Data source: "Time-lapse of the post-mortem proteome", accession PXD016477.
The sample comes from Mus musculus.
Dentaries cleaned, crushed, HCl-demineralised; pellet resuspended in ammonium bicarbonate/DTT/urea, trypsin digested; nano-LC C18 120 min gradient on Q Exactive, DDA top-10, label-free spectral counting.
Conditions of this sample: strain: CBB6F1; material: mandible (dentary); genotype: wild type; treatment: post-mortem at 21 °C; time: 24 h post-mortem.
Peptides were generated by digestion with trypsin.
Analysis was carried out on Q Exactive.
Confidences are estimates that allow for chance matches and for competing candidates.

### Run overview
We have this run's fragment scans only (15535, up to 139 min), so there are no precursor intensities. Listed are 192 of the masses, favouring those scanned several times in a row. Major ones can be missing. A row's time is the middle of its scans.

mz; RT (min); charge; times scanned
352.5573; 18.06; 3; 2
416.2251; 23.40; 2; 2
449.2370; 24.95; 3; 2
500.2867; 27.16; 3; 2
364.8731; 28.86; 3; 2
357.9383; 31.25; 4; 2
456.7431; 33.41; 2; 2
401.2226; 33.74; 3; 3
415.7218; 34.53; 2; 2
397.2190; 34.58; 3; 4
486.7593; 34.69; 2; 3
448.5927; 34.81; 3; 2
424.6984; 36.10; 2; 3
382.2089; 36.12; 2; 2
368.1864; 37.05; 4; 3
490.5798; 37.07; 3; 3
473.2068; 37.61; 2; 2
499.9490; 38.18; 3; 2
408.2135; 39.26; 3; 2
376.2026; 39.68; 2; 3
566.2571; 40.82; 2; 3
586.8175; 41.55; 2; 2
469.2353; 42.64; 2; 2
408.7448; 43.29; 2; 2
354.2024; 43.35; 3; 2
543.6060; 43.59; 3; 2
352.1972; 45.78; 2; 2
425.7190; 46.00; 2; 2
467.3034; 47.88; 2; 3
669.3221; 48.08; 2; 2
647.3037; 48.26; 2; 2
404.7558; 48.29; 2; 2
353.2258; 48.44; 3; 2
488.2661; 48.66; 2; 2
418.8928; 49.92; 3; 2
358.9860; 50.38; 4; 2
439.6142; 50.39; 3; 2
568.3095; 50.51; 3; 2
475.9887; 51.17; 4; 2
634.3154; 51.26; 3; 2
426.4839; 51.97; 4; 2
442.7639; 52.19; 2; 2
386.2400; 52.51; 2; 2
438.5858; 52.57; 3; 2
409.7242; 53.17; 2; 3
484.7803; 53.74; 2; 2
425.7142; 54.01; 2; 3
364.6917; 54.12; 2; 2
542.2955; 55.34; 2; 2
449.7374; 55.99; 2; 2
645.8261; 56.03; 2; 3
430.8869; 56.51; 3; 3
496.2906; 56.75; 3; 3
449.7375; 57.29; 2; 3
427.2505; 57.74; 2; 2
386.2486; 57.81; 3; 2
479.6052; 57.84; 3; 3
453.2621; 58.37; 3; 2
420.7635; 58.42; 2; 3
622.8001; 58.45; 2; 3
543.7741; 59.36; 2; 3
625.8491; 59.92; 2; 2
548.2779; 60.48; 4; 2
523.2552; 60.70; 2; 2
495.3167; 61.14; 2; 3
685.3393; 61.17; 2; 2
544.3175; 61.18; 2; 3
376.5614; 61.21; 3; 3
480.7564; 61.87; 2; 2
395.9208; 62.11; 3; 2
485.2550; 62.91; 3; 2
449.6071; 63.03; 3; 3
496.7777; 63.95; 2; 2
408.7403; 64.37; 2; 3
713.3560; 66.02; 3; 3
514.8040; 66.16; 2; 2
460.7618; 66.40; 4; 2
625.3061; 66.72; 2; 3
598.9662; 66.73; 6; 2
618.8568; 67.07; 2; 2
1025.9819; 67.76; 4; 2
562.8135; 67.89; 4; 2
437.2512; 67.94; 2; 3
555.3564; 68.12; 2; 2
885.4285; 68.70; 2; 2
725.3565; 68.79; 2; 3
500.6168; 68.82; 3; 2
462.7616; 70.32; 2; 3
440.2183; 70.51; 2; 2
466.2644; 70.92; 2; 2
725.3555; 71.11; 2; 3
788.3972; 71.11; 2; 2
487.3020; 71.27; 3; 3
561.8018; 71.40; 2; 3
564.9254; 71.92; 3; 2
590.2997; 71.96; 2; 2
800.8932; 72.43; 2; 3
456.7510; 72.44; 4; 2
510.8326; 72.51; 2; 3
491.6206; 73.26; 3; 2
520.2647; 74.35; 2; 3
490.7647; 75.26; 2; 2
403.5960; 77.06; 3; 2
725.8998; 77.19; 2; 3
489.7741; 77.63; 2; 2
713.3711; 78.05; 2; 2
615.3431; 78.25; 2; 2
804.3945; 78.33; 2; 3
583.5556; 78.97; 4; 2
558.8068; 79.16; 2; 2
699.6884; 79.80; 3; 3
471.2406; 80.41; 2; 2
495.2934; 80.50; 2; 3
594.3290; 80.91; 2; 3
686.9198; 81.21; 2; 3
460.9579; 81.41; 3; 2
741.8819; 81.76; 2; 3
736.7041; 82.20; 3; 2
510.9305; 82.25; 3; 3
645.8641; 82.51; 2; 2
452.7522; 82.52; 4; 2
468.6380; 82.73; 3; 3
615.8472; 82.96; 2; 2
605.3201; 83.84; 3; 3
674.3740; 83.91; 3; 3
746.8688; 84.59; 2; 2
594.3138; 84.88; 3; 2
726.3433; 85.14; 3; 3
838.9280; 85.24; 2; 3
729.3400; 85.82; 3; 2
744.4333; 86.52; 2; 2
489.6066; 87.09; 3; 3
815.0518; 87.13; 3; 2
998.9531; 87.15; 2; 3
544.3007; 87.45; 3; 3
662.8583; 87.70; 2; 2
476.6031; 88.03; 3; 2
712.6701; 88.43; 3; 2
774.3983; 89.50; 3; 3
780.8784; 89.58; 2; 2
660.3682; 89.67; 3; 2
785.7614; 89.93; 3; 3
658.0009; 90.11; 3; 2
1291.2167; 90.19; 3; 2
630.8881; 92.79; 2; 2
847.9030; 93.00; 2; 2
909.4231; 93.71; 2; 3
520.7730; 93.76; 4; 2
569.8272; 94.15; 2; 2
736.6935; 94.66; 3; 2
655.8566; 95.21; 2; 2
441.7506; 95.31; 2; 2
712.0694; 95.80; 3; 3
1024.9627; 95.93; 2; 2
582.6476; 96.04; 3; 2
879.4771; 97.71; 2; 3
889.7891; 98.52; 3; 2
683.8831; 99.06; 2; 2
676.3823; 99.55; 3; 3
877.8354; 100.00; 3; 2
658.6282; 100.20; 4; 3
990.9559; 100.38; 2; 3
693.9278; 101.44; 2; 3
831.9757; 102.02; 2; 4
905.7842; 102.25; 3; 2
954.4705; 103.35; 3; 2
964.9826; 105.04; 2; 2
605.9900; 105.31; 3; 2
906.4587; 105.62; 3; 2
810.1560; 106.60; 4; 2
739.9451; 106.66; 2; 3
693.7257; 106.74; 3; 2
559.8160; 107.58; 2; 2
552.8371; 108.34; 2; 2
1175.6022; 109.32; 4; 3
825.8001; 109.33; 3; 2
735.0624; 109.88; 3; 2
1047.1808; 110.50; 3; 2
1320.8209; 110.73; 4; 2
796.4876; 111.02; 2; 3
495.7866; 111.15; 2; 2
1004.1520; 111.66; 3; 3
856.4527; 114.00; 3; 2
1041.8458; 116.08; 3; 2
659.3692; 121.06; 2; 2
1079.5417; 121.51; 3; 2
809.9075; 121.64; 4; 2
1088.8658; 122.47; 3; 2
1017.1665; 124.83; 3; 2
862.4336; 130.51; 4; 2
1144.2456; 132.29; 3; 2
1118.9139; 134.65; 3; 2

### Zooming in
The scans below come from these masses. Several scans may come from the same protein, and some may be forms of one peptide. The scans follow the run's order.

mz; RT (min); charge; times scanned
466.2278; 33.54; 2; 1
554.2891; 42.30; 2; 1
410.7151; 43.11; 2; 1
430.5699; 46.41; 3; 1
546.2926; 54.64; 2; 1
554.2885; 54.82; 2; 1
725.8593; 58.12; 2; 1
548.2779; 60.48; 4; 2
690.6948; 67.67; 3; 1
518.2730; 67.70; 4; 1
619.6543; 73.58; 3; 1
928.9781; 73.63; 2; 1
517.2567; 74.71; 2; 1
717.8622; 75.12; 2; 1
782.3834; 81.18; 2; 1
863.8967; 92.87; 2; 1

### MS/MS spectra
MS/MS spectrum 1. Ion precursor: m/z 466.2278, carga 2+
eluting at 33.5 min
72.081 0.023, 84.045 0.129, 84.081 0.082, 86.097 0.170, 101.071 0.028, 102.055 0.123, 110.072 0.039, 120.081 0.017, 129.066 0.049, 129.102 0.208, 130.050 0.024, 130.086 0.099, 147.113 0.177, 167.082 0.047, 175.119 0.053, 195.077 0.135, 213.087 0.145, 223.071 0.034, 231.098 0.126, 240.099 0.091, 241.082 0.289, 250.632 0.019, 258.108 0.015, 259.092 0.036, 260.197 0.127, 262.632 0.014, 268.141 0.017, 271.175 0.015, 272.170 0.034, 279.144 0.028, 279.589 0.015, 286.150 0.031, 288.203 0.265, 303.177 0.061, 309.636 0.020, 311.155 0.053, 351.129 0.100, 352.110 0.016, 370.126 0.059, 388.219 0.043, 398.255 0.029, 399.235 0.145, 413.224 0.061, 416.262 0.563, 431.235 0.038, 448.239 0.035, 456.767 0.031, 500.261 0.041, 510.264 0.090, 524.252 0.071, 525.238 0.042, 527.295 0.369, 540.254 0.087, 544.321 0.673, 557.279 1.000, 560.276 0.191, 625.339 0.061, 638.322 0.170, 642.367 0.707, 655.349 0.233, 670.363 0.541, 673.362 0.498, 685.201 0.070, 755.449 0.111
Labelled peaks:
y4	544.32
y3	416.26
y5	673.36
y4-NH3	527.30
b2-H2O	241.08
y2	288.20
y5-H2O	655.35
imm(L/I)	86.10
y3-NH3	399.24
imm(E-H2O)	84.05
a2	231.10
a1	102.06
internal EQ-H2O	240.10
internal QQR	413.22
b3-H2O	370.13
b2	259.09
imm(Q)	101.07
y2-NH3	271.18
internal EQ	258.11
Proposed peptide: EEEQQRL (near certain, 98%)

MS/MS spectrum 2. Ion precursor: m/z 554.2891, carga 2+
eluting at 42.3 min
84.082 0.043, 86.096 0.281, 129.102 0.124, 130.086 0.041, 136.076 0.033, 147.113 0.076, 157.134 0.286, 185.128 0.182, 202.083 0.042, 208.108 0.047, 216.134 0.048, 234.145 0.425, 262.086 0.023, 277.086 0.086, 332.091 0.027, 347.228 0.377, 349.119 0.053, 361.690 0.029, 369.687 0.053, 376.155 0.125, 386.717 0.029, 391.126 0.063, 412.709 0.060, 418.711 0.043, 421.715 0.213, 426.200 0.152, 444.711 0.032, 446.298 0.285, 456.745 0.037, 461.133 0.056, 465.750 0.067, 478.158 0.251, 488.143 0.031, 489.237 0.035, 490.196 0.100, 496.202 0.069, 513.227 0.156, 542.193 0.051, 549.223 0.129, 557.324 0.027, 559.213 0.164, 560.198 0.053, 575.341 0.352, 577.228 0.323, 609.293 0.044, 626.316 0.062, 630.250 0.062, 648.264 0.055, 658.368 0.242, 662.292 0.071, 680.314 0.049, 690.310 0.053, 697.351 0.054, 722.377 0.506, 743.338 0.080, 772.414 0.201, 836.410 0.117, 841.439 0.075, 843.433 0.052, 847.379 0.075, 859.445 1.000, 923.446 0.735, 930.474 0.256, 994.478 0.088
Labelled peaks:
y8-CH4SO	859.45
y8	923.45
y6	722.38
y2	234.15
y3	347.23
y5	575.34
a2	157.13
y4	446.30
imm(L/I)	86.10
internal SNM(ox)E	478.16
y7-CH4SO	772.41
b2	185.13
internal M(ox)EV	376.16
y1-H2O	129.10
y7	836.41
internal NM(ox)EV	490.20
y9	994.48
internal M(ox)E	277.09
b7-H2O	743.34
y1	147.11
b6	662.29
internal NM(ox)E	391.13
b7-CH4SO	697.35
internal SNM(ox)	349.12
y2-H2O	216.13
y7^2	418.71
imm(K-NH3)	84.08
internal SN	202.08
y1-NH3	130.09
y9-NH3^2	489.24
y6^2	361.69
y5-H2O	557.32
internal NM(ox)	262.09
Proposed peptide: LASNM(ox)EVISK (near certain, 99%)

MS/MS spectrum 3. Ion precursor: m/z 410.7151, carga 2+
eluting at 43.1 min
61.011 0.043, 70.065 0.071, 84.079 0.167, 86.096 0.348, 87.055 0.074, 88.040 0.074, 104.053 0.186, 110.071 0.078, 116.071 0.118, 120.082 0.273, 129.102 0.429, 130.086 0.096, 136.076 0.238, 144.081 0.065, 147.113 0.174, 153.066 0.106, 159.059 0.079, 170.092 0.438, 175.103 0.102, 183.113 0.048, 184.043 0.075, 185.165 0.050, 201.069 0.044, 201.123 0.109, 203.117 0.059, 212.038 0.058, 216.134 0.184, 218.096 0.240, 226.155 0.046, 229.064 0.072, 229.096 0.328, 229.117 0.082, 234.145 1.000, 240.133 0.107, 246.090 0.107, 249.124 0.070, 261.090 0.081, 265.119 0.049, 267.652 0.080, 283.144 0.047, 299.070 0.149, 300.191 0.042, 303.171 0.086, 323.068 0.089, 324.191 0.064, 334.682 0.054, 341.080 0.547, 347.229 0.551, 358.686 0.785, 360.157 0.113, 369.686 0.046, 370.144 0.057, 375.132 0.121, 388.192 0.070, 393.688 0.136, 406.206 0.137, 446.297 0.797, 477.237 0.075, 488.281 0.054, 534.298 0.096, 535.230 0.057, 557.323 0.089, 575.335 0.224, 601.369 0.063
Compared with scan 2, the neutral mass is about 287.15 Da lighter. The peaks in common include scan 2's y1, y2, y3, y4 and y5.
Labelled peaks:
y2	234.15
y4	446.30
y3	347.23
y1-H2O	129.10
imm(L/I)	86.10
a2	218.10
y5	575.34
imm(M)	104.05
y2-H2O	216.13
y1	147.11
b3	375.13
internal MEV	360.16
internal IS	201.12
b2	246.09
y1-NH3	130.09
y5-H2O	557.32
internal EV	229.12
internal ME	261.09
a1	87.06
b2-NH3	229.06
internal IS-H2O	183.11
internal VIS	300.19
Proposed peptide: NMEVISK (near certain, 98%)

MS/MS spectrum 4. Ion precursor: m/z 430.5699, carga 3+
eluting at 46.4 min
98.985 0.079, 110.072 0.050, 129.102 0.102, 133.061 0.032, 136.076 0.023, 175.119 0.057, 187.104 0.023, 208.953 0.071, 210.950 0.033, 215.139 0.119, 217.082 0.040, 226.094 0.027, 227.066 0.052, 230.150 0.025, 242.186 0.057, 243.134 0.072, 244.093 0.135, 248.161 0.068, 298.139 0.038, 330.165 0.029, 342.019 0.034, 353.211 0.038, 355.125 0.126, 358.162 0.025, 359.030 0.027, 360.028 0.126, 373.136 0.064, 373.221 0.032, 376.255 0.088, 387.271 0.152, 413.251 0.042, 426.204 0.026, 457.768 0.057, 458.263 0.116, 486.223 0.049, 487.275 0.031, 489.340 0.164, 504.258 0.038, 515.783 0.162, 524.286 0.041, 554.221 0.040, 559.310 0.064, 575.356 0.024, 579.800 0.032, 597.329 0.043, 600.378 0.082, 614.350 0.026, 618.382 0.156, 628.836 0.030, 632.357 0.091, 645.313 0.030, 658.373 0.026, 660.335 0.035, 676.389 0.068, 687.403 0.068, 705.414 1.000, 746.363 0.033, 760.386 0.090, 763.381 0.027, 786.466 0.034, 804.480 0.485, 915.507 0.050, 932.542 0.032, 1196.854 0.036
Labelled peaks:
y6	705.41
y7	804.48
y4	489.34
y5	618.38
internal DQ	244.09
internal EDQ-H2O	355.13
a2	215.14
y8-NH3^2	458.26
y1-H2O	129.10
y3	376.26
b2	243.13
y2	248.16
y6-H2O	687.40
internal EDQ	373.14
y8-H2O^2	457.77
internal LK	242.19
y8-NH3	915.51
b4	486.22
y9^2	524.29
internal SE	217.08
y6^2	353.21
y7-H2O	786.47
y10-H2O^2	579.80
y8	932.54
a3	330.17
b3	358.16
y2-H2O	230.15
Proposed peptide: LEDQVSELKTK (near certain, 99%)

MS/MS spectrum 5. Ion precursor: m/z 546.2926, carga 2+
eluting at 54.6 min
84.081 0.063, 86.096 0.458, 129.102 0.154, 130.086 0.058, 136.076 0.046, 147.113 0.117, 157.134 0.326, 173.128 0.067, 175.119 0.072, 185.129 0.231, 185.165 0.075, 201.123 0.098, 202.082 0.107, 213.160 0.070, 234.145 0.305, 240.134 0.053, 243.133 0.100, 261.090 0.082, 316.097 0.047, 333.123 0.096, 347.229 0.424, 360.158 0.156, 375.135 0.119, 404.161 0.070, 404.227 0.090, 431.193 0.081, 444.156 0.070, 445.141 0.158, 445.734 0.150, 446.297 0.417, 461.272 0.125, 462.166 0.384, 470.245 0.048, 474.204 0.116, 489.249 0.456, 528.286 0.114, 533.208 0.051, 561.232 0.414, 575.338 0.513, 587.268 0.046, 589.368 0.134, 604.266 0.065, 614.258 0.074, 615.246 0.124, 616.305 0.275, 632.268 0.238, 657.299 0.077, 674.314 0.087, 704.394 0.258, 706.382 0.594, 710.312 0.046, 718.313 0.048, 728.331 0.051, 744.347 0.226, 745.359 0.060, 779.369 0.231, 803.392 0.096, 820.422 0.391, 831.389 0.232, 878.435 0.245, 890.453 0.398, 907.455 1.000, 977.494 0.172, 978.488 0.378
Against scan 2, the neutral mass is about 15.99 Da lighter. Recurring here: scan 2's b2, y1, y2, y3, y4 and y5. Shifted by that mass: scan 2's y6 to 706.38, y7 to 820.42, y8 to 907.46, y9 to 978.49.
Labelled peaks:
y8	907.46
y6	706.38
y5	575.34
imm(L/I)	86.10
y3	347.23
y4	446.30
y7	820.42
internal SNME	462.17
y9	978.49
a2	157.13
y2	234.15
b2	185.13
internal MEV	360.16
y1-H2O	129.10
internal NME	375.14
y1	147.11
internal NMEV	474.20
internal SN	202.08
internal IS	201.12
y7-NH3	803.39
internal SNM	333.12
internal ME	261.09
internal VI-CO	185.17
internal VI	213.16
internal ASNM	404.16
internal IS-CO	173.13
imm(K-NH3)	84.08
b7	745.36
y1-NH3	130.09
b7-NH3	728.33
Proposed peptide: LASNMEVISK (near certain, 99%)

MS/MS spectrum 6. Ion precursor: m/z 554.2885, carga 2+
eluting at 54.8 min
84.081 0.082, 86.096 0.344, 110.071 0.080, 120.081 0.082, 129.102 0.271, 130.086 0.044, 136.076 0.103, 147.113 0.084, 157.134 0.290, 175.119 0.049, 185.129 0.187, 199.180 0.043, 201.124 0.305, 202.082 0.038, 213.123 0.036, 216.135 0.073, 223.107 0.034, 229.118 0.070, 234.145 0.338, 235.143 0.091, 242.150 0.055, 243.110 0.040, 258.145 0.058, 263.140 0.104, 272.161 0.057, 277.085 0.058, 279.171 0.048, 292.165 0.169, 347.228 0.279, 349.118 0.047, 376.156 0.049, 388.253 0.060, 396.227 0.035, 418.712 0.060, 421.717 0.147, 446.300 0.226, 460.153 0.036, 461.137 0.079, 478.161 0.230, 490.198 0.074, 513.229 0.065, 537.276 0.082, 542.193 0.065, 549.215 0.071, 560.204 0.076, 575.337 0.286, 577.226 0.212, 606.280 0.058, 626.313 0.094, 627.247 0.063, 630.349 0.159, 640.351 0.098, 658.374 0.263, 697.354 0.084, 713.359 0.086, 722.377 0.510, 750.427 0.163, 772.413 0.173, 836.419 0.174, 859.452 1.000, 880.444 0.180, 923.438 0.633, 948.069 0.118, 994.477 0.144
The same precursor as scan 2, but 13 min later. The peaks in common include scan 2's y3, y4, y5, y6, y7, y7^2, y8 and y9.
Labelled peaks:
y8-CH4SO	859.45
y8	923.44
y6	722.38
imm(L/I)	86.10
y2	234.15
internal IS	201.12
a2	157.13
y5	575.34
y3	347.23
y1-H2O	129.10
y6-CH4SO	658.37
internal SNM(ox)E	478.16
y4	446.30
b2	185.13
y7	836.42
y9	994.48
y1	147.11
b7-CH4SO	697.35
imm(K-NH3)	84.08
internal NM(ox)EV	490.20
y2-H2O	216.14
internal EV	229.12
y7^2	418.71
internal M(ox)E	277.09
b3	272.16
internal M(ox)EV	376.16
y5-H2O^2	279.17
internal SNM(ox)	349.12
y1-NH3	130.09
internal SN	202.08
Proposed peptide: LASNM(ox)EVISK (near certain, 99%)

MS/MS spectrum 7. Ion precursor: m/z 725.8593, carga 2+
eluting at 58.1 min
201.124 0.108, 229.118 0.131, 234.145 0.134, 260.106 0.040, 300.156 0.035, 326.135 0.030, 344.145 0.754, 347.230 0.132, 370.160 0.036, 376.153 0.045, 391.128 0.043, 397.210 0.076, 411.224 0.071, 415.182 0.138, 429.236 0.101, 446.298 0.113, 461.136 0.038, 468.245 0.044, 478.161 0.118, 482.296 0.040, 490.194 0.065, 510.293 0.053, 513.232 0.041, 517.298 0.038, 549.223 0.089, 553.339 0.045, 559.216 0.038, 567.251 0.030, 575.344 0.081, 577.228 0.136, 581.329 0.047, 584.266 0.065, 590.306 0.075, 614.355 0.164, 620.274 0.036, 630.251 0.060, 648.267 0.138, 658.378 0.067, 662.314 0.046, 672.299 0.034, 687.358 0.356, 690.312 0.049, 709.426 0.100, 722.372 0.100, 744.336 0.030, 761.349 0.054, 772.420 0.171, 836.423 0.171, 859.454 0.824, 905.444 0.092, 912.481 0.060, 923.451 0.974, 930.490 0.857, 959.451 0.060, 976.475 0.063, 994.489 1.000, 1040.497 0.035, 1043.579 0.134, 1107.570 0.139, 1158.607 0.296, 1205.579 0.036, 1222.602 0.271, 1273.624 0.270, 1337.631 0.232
Against scan 2, the neutral mass is about 343.14 Da heavier. The peaks in common include that scan's y2, y3, y4, y5, y6, y7, y8 and y9.
Labelled peaks:
y9	994.49
y8	923.45
y9-CH4SO	930.49
y8-CH4SO	859.45
b3	344.15
y11-CH4SO	1158.61
y11	1222.60
y12-CH4SO	1273.62
y12	1337.63
y7	836.42
y7-CH4SO	772.42
y10	1107.57
internal DDLA	415.18
y2	234.15
y10-CH4SO	1043.58
y3	347.23
b2	229.12
internal SNM(ox)E	478.16
y4	446.30
a2	201.12
internal EVIS	429.24
y6	722.37
y8-H2O	905.44
y5	575.34
y6-CH4SO	658.38
internal NM(ox)EV	490.19
y9-H2O	976.48
internal M(ox)EV	376.15
internal NM(ox)E	391.13
y11-NH3	1205.58
internal DLA	300.16
b10-CH4SO	1040.50
b3-H2O	326.14
Proposed peptide: IDDLASNM(ox)EVISK (near certain, 99%)

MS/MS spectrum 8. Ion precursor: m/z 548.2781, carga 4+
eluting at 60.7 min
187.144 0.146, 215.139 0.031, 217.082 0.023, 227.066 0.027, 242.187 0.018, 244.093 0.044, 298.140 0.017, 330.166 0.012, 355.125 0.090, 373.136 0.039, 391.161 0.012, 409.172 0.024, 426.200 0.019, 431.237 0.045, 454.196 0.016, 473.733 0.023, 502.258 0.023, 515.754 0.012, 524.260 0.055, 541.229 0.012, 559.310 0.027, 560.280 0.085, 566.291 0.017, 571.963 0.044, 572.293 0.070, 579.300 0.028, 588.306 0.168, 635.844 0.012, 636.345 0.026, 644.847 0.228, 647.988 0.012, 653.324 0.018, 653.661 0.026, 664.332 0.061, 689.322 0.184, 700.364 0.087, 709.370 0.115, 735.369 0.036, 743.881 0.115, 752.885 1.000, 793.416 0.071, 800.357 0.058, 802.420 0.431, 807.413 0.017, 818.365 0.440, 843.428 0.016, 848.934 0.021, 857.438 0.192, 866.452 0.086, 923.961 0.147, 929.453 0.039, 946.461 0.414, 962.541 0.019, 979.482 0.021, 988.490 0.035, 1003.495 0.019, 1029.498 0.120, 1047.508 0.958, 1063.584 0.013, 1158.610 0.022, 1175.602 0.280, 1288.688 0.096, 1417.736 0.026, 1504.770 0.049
Labelled peaks:
y12^2	752.89
y8	1047.51
y6	818.37
y13^2	802.42
y7	946.46
y9	1175.60
y10^2	644.85
y14-H2O^2	857.44
y5	689.32
y9^2	588.31
y15^2	923.96
a2	187.14
y8-H2O	1029.50
y12-H2O^2	743.88
y11^2	709.37
y10	1288.69
internal EDQ-H2O	355.13
y11-H2O^2	700.36
y14^2	866.45
y4	560.28
y13-H2O^2	793.42
b10^2	572.29
y6-H2O	800.36
y8^2	524.26
y12	1504.77
y3	431.24
internal DQ	244.09
internal EDQ	373.14
y16^2	988.49
b2	215.14
y9-H2O^2	579.30
y11	1417.74
internal SE	217.08
y12^3	502.26
y7^2	473.73
y16-H2O^2	979.48
internal LK	242.19
y10-H2O^2	635.84
internal SEL	330.17
Proposed peptide: TLEDQVSELKTKEEEQQR (near certain, 99%)

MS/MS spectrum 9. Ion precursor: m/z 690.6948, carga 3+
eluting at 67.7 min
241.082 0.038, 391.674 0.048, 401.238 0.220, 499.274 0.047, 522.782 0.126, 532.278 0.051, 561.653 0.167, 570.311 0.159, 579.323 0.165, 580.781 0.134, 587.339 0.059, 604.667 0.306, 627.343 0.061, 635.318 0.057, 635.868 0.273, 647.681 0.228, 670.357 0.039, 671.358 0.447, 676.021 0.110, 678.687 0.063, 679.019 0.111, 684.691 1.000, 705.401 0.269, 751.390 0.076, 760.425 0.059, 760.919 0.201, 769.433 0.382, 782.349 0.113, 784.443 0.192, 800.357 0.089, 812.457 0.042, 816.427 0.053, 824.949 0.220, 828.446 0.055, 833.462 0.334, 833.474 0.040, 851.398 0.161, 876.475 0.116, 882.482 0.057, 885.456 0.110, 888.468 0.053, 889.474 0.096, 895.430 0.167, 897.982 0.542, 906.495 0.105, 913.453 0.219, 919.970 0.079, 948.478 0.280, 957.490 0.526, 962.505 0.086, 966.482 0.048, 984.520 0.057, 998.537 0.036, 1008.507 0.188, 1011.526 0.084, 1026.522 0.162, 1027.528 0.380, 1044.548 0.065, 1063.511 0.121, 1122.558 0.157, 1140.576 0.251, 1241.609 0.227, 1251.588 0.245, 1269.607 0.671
Labelled peaks:
prec-H2O^3	684.69
b10	1269.61
y15-NH3^2	897.98
y6-NH3	671.36
y13-NH3^2	769.43
y9-NH3	1027.53
y14-NH3^2	833.46
y15^3	604.67
b16^2	948.48
y11^2	635.87
y12-NH3^2	705.40
b9	1140.58
b10-H2O	1251.59
y16^3	647.68
a10	1241.61
y7^2	401.24
y7-NH3	784.44
b8-H2O	1008.51
b7-H2O	895.43
y14^3	561.65
y10^2	579.32
b8	1026.52
y5-NH3	570.31
b9-H2O	1122.56
y9^2	522.78
b6-H2O	782.35
y15^2	906.50
b6	800.36
y16-NH3^2	962.51
b15^2	919.97
y9	1044.55
y11-NH3^2	627.34
y5	587.34
b10^2	635.32
b6-H2O^2	391.67
y4-NH3	499.27
b2-H2O	241.08
Proposed peptide: EEEQQRLINELTAQRGR (near certain, 99%)

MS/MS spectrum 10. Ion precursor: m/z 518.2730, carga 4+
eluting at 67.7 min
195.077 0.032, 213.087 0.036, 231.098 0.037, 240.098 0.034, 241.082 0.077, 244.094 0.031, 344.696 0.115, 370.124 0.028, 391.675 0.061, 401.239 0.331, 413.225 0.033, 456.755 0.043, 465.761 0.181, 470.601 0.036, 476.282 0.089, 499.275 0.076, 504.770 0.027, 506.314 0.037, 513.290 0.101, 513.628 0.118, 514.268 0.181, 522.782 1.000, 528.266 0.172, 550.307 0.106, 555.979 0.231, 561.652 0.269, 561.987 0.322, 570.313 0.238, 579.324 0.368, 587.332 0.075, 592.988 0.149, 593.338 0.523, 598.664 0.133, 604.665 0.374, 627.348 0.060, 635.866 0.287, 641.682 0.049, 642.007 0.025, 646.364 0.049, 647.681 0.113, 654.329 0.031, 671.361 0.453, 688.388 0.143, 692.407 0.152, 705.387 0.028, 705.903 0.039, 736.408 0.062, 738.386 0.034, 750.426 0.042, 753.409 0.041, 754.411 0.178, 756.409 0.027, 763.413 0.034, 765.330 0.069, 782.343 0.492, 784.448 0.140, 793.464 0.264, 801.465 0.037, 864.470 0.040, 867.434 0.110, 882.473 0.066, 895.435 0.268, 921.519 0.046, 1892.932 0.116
Same neutral mass as scan 9, in a different charge state and at about the same time. Shared peaks include that scan's y5, y7^2, y9^2, y10^2, y11^2, y14^3, y15^3 and y16^3.
Labelled peaks:
y9^2	522.78
b6-H2O	782.34
y6-NH3	671.36
y15^3	604.67
y10^2	579.32
y7^2	401.24
y14^3 13C	561.99
y11^2	635.87
y14^3	561.65
b7-H2O	895.44
y5-NH3	570.31
y9-NH3^2	514.27
y8^2	465.76
y6	688.39
y7-NH3	784.45
y6^2	344.70
y16^3	647.68
y12^3	476.28
b2-H2O	241.08
y4-NH3	499.28
y5	587.33
b6-H2O^2	391.68
y11-NH3^2	627.35
y8-H2O^2	456.76
a2	231.10
y7	801.47
internal QQR	413.23
internal NE	244.09
b3-H2O	370.12
Proposed peptide: EEEQQRLINELTAQRGR (near certain, 99%)

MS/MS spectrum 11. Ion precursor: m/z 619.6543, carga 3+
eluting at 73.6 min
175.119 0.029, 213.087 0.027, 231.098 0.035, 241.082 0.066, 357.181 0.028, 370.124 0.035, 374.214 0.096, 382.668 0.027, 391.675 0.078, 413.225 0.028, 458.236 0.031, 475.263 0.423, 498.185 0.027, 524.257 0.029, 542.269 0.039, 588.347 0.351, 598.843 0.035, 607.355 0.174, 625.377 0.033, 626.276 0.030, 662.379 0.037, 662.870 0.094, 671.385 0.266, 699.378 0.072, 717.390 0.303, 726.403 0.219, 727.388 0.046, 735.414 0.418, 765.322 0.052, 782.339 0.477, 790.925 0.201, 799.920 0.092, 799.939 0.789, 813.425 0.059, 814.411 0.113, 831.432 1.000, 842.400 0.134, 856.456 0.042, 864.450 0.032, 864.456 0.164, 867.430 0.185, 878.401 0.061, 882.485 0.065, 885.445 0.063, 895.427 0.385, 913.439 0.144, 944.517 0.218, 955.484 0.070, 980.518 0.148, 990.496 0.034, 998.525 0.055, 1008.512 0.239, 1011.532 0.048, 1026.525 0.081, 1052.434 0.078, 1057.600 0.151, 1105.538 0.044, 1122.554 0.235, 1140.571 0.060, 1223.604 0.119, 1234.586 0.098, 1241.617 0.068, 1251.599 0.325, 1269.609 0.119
Compared with scan 9, the neutral mass is about 213.12 Da lighter. Recurring here: scan 9's b8, b9 and b10. Moved by the same mass, divided by the ion's charge: scan 9's y5 to 374.21 (y3 here), y9 to 831.43 (y7 here), y15^2 to 799.94 (y13^2 here).
Labelled peaks:
y7	831.43
y13^2	799.94
b6-H2O	782.34
y4	475.26
y12^2	735.41
b7-H2O	895.43
y5	588.35
b10-H2O	1251.60
y6	717.39
y11^2	671.39
b8-H2O	1008.51
b9-H2O	1122.55
y12-H2O^2	726.40
y8	944.52
y13-H2O^2	790.93
y10^2	607.36
y14^2	864.46
y9	1057.60
b7	913.44
b10	1269.61
y7-NH3	814.41
y3	374.21
y11-NH3^2	662.87
b8	1026.53
b6-H2O^2	391.68
y6-H2O	699.38
a10	1241.62
b2-H2O	241.08
a7	885.45
b9	1140.57
y7-H2O	813.43
a8	998.53
internal EQQR	542.27
y11-H2O^2	662.38
a2	231.10
b3-H2O	370.12
y10-NH3^2	598.84
y4-NH3	458.24
y1	175.12
internal QQR	413.23
b4-H2O	498.19
Proposed peptide: EEEQQRLINELTAQR (near certain, 99%)

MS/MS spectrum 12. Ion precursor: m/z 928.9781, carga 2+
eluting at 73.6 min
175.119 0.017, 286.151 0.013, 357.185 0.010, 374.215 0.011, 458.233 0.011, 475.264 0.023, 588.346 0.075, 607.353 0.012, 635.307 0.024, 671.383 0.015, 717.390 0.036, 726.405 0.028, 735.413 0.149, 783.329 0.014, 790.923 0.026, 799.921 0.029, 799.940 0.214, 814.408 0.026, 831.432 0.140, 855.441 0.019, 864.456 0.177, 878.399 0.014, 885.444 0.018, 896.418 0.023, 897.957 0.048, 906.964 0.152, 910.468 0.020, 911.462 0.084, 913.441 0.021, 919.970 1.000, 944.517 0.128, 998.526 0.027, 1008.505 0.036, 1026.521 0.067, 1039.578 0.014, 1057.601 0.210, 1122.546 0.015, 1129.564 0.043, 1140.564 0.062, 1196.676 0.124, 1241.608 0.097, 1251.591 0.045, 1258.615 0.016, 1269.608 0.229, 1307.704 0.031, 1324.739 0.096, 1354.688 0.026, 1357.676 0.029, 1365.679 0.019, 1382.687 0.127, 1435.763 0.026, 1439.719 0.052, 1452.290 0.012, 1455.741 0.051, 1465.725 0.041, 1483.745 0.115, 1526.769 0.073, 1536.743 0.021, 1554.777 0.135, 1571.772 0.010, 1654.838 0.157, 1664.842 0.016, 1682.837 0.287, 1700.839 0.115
Same neutral mass as scan 11, in a different charge state and at about the same time. Shared peaks include scan 11's y7, y8, y9, y10^2, y11^2, y12^2, y13^2 and y14^2.
Labelled peaks:
prec-H2O^2	919.97
b14	1682.84
b10	1269.61
y13^2	799.94
y9	1057.60
y14^2	864.46
a14	1654.84
y12^2	735.41
y7	831.43
b13	1554.78
y8	944.52
b11	1382.69
y10-NH3	1196.68
b12	1483.75
a10	1241.61
y11-NH3	1324.74
y5	588.35
b8	1026.52
b9	1140.56
a12	1455.74
b10-H2O	1251.59
b12-H2O	1465.73
b8-H2O	1008.51
y6	717.39
y12-H2O^2	726.41
a8	998.53
y7-NH3	814.41
a11	1354.69
y13-H2O^2	790.92
b10^2	635.31
b7-NH3	896.42
y4	475.26
b7	913.44
a7	885.44
y1	175.12
y11^2	671.38
b9-H2O	1122.55
b6-NH3	783.33
y2-NH3	286.15
y10^2	607.35
y4-NH3	458.23
y3	374.22
y3-NH3	357.19
Proposed peptide: EEEQQRLINELTAQR (near certain, 99%)

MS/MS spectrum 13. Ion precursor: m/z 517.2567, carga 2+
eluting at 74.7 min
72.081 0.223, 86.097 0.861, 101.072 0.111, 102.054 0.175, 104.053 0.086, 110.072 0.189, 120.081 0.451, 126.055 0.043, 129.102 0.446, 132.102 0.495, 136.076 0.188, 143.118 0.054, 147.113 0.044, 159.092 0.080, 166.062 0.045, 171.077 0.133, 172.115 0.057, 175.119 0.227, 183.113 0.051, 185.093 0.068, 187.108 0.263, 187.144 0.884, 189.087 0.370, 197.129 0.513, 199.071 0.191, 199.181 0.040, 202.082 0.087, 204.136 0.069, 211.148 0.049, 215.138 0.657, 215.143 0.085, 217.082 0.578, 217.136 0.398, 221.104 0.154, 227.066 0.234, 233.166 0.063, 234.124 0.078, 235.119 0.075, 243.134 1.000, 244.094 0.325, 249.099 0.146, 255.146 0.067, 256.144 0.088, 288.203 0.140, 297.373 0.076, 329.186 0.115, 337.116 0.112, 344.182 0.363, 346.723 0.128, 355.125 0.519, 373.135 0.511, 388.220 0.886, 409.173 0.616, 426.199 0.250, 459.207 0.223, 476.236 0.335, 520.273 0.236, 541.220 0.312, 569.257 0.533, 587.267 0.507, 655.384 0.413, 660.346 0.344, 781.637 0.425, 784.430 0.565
Labelled peaks:
y2-H2O	243.13
a2	187.14
imm(L/I)	86.10
b2	215.14
b5-H2O	569.26
internal EDQ-H2O	355.13
b2-H2O	197.13
internal EDQ	373.14
b5	587.27
y1	132.10
b3	344.18
b4	459.21
imm(V)	72.08
imm(E)	102.05
imm(Q)	101.07
Proposed peptide: TLEDQVSEL (near certain, 98%)

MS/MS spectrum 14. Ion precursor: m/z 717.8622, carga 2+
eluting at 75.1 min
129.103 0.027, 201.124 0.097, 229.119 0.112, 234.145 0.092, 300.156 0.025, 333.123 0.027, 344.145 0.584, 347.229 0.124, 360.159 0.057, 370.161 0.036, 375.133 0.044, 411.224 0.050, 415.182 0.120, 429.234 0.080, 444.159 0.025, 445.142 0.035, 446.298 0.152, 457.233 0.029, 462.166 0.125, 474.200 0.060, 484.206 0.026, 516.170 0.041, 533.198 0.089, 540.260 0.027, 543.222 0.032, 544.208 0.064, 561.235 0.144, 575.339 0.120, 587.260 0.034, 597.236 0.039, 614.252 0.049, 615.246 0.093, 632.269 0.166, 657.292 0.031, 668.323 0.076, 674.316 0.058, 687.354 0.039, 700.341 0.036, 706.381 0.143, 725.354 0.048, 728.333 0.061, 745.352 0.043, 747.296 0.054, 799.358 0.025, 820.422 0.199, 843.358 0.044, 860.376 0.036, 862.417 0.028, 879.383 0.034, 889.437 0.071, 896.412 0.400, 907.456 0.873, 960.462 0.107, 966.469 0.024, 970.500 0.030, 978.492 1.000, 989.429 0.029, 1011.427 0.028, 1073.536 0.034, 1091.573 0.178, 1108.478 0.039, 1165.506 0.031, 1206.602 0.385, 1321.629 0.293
Against scan 7, the neutral mass is about 15.99 Da lighter. Shared peaks include that scan's b2, b3, y2, y3, y4 and y5. Moved by the same mass: that scan's y6 to 706.38, y7 to 820.42, y8 to 907.46, y9 to 978.49, y10 to 1091.57.
Labelled peaks:
y9	978.49
y8	907.46
b3	344.15
y11	1206.60
y12	1321.63
y7	820.42
y10	1091.57
y4	446.30
y6	706.38
internal SNME	462.17
y3	347.23
y5	575.34
internal DDLA	415.18
b2	229.12
a2	201.12
y2	234.15
a4	429.23
y8-H2O	889.44
internal NMEV	474.20
internal MEV	360.16
internal NME	375.13
b8-NH3	843.36
b8	860.38
b4	457.23
b9	989.43
internal SNM	333.12
y1-H2O	129.10
internal DLA	300.16
Proposed peptide: IDDLASNMEVISK (near certain, 99%)

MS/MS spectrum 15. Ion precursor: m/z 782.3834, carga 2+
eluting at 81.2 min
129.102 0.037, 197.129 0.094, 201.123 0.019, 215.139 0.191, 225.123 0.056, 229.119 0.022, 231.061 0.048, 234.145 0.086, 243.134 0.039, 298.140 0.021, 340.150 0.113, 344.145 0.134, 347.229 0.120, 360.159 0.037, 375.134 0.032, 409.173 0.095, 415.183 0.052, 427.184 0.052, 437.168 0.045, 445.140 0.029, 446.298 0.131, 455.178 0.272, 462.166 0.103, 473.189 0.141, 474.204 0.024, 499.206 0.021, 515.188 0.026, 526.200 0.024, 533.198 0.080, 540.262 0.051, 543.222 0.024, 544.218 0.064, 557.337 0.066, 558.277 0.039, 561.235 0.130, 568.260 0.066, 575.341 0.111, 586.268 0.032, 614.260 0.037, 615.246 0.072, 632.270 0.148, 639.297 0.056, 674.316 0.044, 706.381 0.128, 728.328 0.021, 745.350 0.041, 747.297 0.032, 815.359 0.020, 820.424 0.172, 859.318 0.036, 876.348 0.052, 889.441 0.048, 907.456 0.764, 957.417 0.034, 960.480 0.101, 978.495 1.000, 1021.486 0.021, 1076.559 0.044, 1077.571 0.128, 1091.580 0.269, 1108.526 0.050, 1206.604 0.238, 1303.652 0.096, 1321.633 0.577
Against scan 14, this peptide measures about 129.04 Da heavier. Recurring here: scan 14's y5, y6, y7, y8, y9, y10, y11 and y12. Shifted by that mass: that scan's b3 to 473.19 (b4 here), b4 to 586.27 (b5 here).
Labelled peaks:
y9	978.50
y8	907.46
y12	1321.63
b4-H2O	455.18
y10	1091.58
y11	1206.60
a2	215.14
y7	820.42
b4	473.19
internal IDD	344.15
y4	446.30
y6	706.38
y3	347.23
b3-H2O	340.15
y5	575.34
internal SNME	462.17
y9-H2O	960.48
y2	234.15
b5-H2O	568.26
b6-H2O	639.30
b2-H2O	225.12
internal DDLA	415.18
internal DD	231.06
y8-H2O	889.44
a5	558.28
b2	243.13
internal MEV	360.16
y1-H2O	129.10
internal NME	375.13
b5	586.27
internal NMEV	474.20
internal ID	229.12
internal IS	201.12
Proposed peptide: EIDDLASNMEVISK (near certain, 99%)

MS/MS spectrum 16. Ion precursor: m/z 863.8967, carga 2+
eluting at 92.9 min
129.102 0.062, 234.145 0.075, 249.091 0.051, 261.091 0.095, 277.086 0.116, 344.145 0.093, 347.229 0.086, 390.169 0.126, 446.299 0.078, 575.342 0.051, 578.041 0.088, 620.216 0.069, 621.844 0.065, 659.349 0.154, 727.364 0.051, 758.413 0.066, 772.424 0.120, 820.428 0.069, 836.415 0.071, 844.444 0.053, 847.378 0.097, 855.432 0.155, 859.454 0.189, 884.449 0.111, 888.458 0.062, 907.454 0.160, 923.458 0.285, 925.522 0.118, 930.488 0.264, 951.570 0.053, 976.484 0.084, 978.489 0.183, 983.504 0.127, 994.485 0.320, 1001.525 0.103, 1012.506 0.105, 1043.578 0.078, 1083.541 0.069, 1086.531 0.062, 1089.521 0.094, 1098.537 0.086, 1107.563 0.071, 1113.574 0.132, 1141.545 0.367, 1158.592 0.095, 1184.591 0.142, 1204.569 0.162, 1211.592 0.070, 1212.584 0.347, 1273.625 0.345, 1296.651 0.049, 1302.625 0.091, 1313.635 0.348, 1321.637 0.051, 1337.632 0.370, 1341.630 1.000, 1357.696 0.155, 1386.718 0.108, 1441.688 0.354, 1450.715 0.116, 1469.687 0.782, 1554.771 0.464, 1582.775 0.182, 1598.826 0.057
Relative to scan 7, the neutral mass is about 276.07 Da heavier. Recurring here: that scan's y3, y4, y5, y7, y8, y9, y10 and y12. Shifted by that mass: scan 7's b3 to 620.22 (b5 here).
Labelled peaks:
y12	1337.63
y12-CH4SO	1273.63
y9	994.49
y8	923.46
y9-CH4SO	930.49
y8-CH4SO	859.45
y11-H2O	1204.57
b3	390.17
y7-CH4SO	772.42
b2	277.09
y13	1450.72
y13-CH4SO	1386.72
internal IDD	344.15
y3	347.23
y9-H2O	976.48
y4	446.30
y10-CH4SO	1043.58
y2	234.15
y7	836.42
y10	1107.56
b5	620.22
y1-H2O	129.10
a2	249.09
y5	575.34
Proposed peptide: M(ox)EIDDLASNM(ox)EVISK (near certain, 99%)

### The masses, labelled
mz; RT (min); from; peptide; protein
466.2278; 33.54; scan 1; EEEQQRL; Myh1 (or a close relative)
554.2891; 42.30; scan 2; LASNM(ox)EVISK; Myh1
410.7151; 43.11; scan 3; NMEVISK; Myh1
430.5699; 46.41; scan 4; LEDQVSELKTK; Myh1
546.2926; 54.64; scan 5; LASNMEVISK; Myh1
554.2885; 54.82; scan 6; LASNM(ox)EVISK; Myh1
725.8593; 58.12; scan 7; IDDLASNM(ox)EVISK; Myh1
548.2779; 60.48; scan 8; TLEDQVSELKTKEEEQQR; Myh1
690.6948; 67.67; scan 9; EEEQQRLINELTAQRGR; Myh1
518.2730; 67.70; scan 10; EEEQQRLINELTAQRGR; Myh1
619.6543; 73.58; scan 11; EEEQQRLINELTAQR; Myh1 (or a close relative)
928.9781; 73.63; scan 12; EEEQQRLINELTAQR; Myh1 (or a close relative)
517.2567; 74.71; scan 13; TLEDQVSEL; Myh1 (or a close relative)
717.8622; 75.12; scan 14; IDDLASNMEVISK; Myh1
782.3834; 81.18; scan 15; EIDDLASNMEVISK; Myh1
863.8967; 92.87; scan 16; M(ox)EIDDLASNM(ox)EVISK; Myh1

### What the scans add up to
- Scans 1, 2, 3, 4, 5, 6, 7, 8, 9, 10, 11, 12, 13, 14, 15 and 16: 11 peptides of Myosin-1 (Myh1, Q5SX40). These scans cover residues 1233-1247 and 1258-1286 of its 1942 residues. 3 of the peptides could also come from a close relative.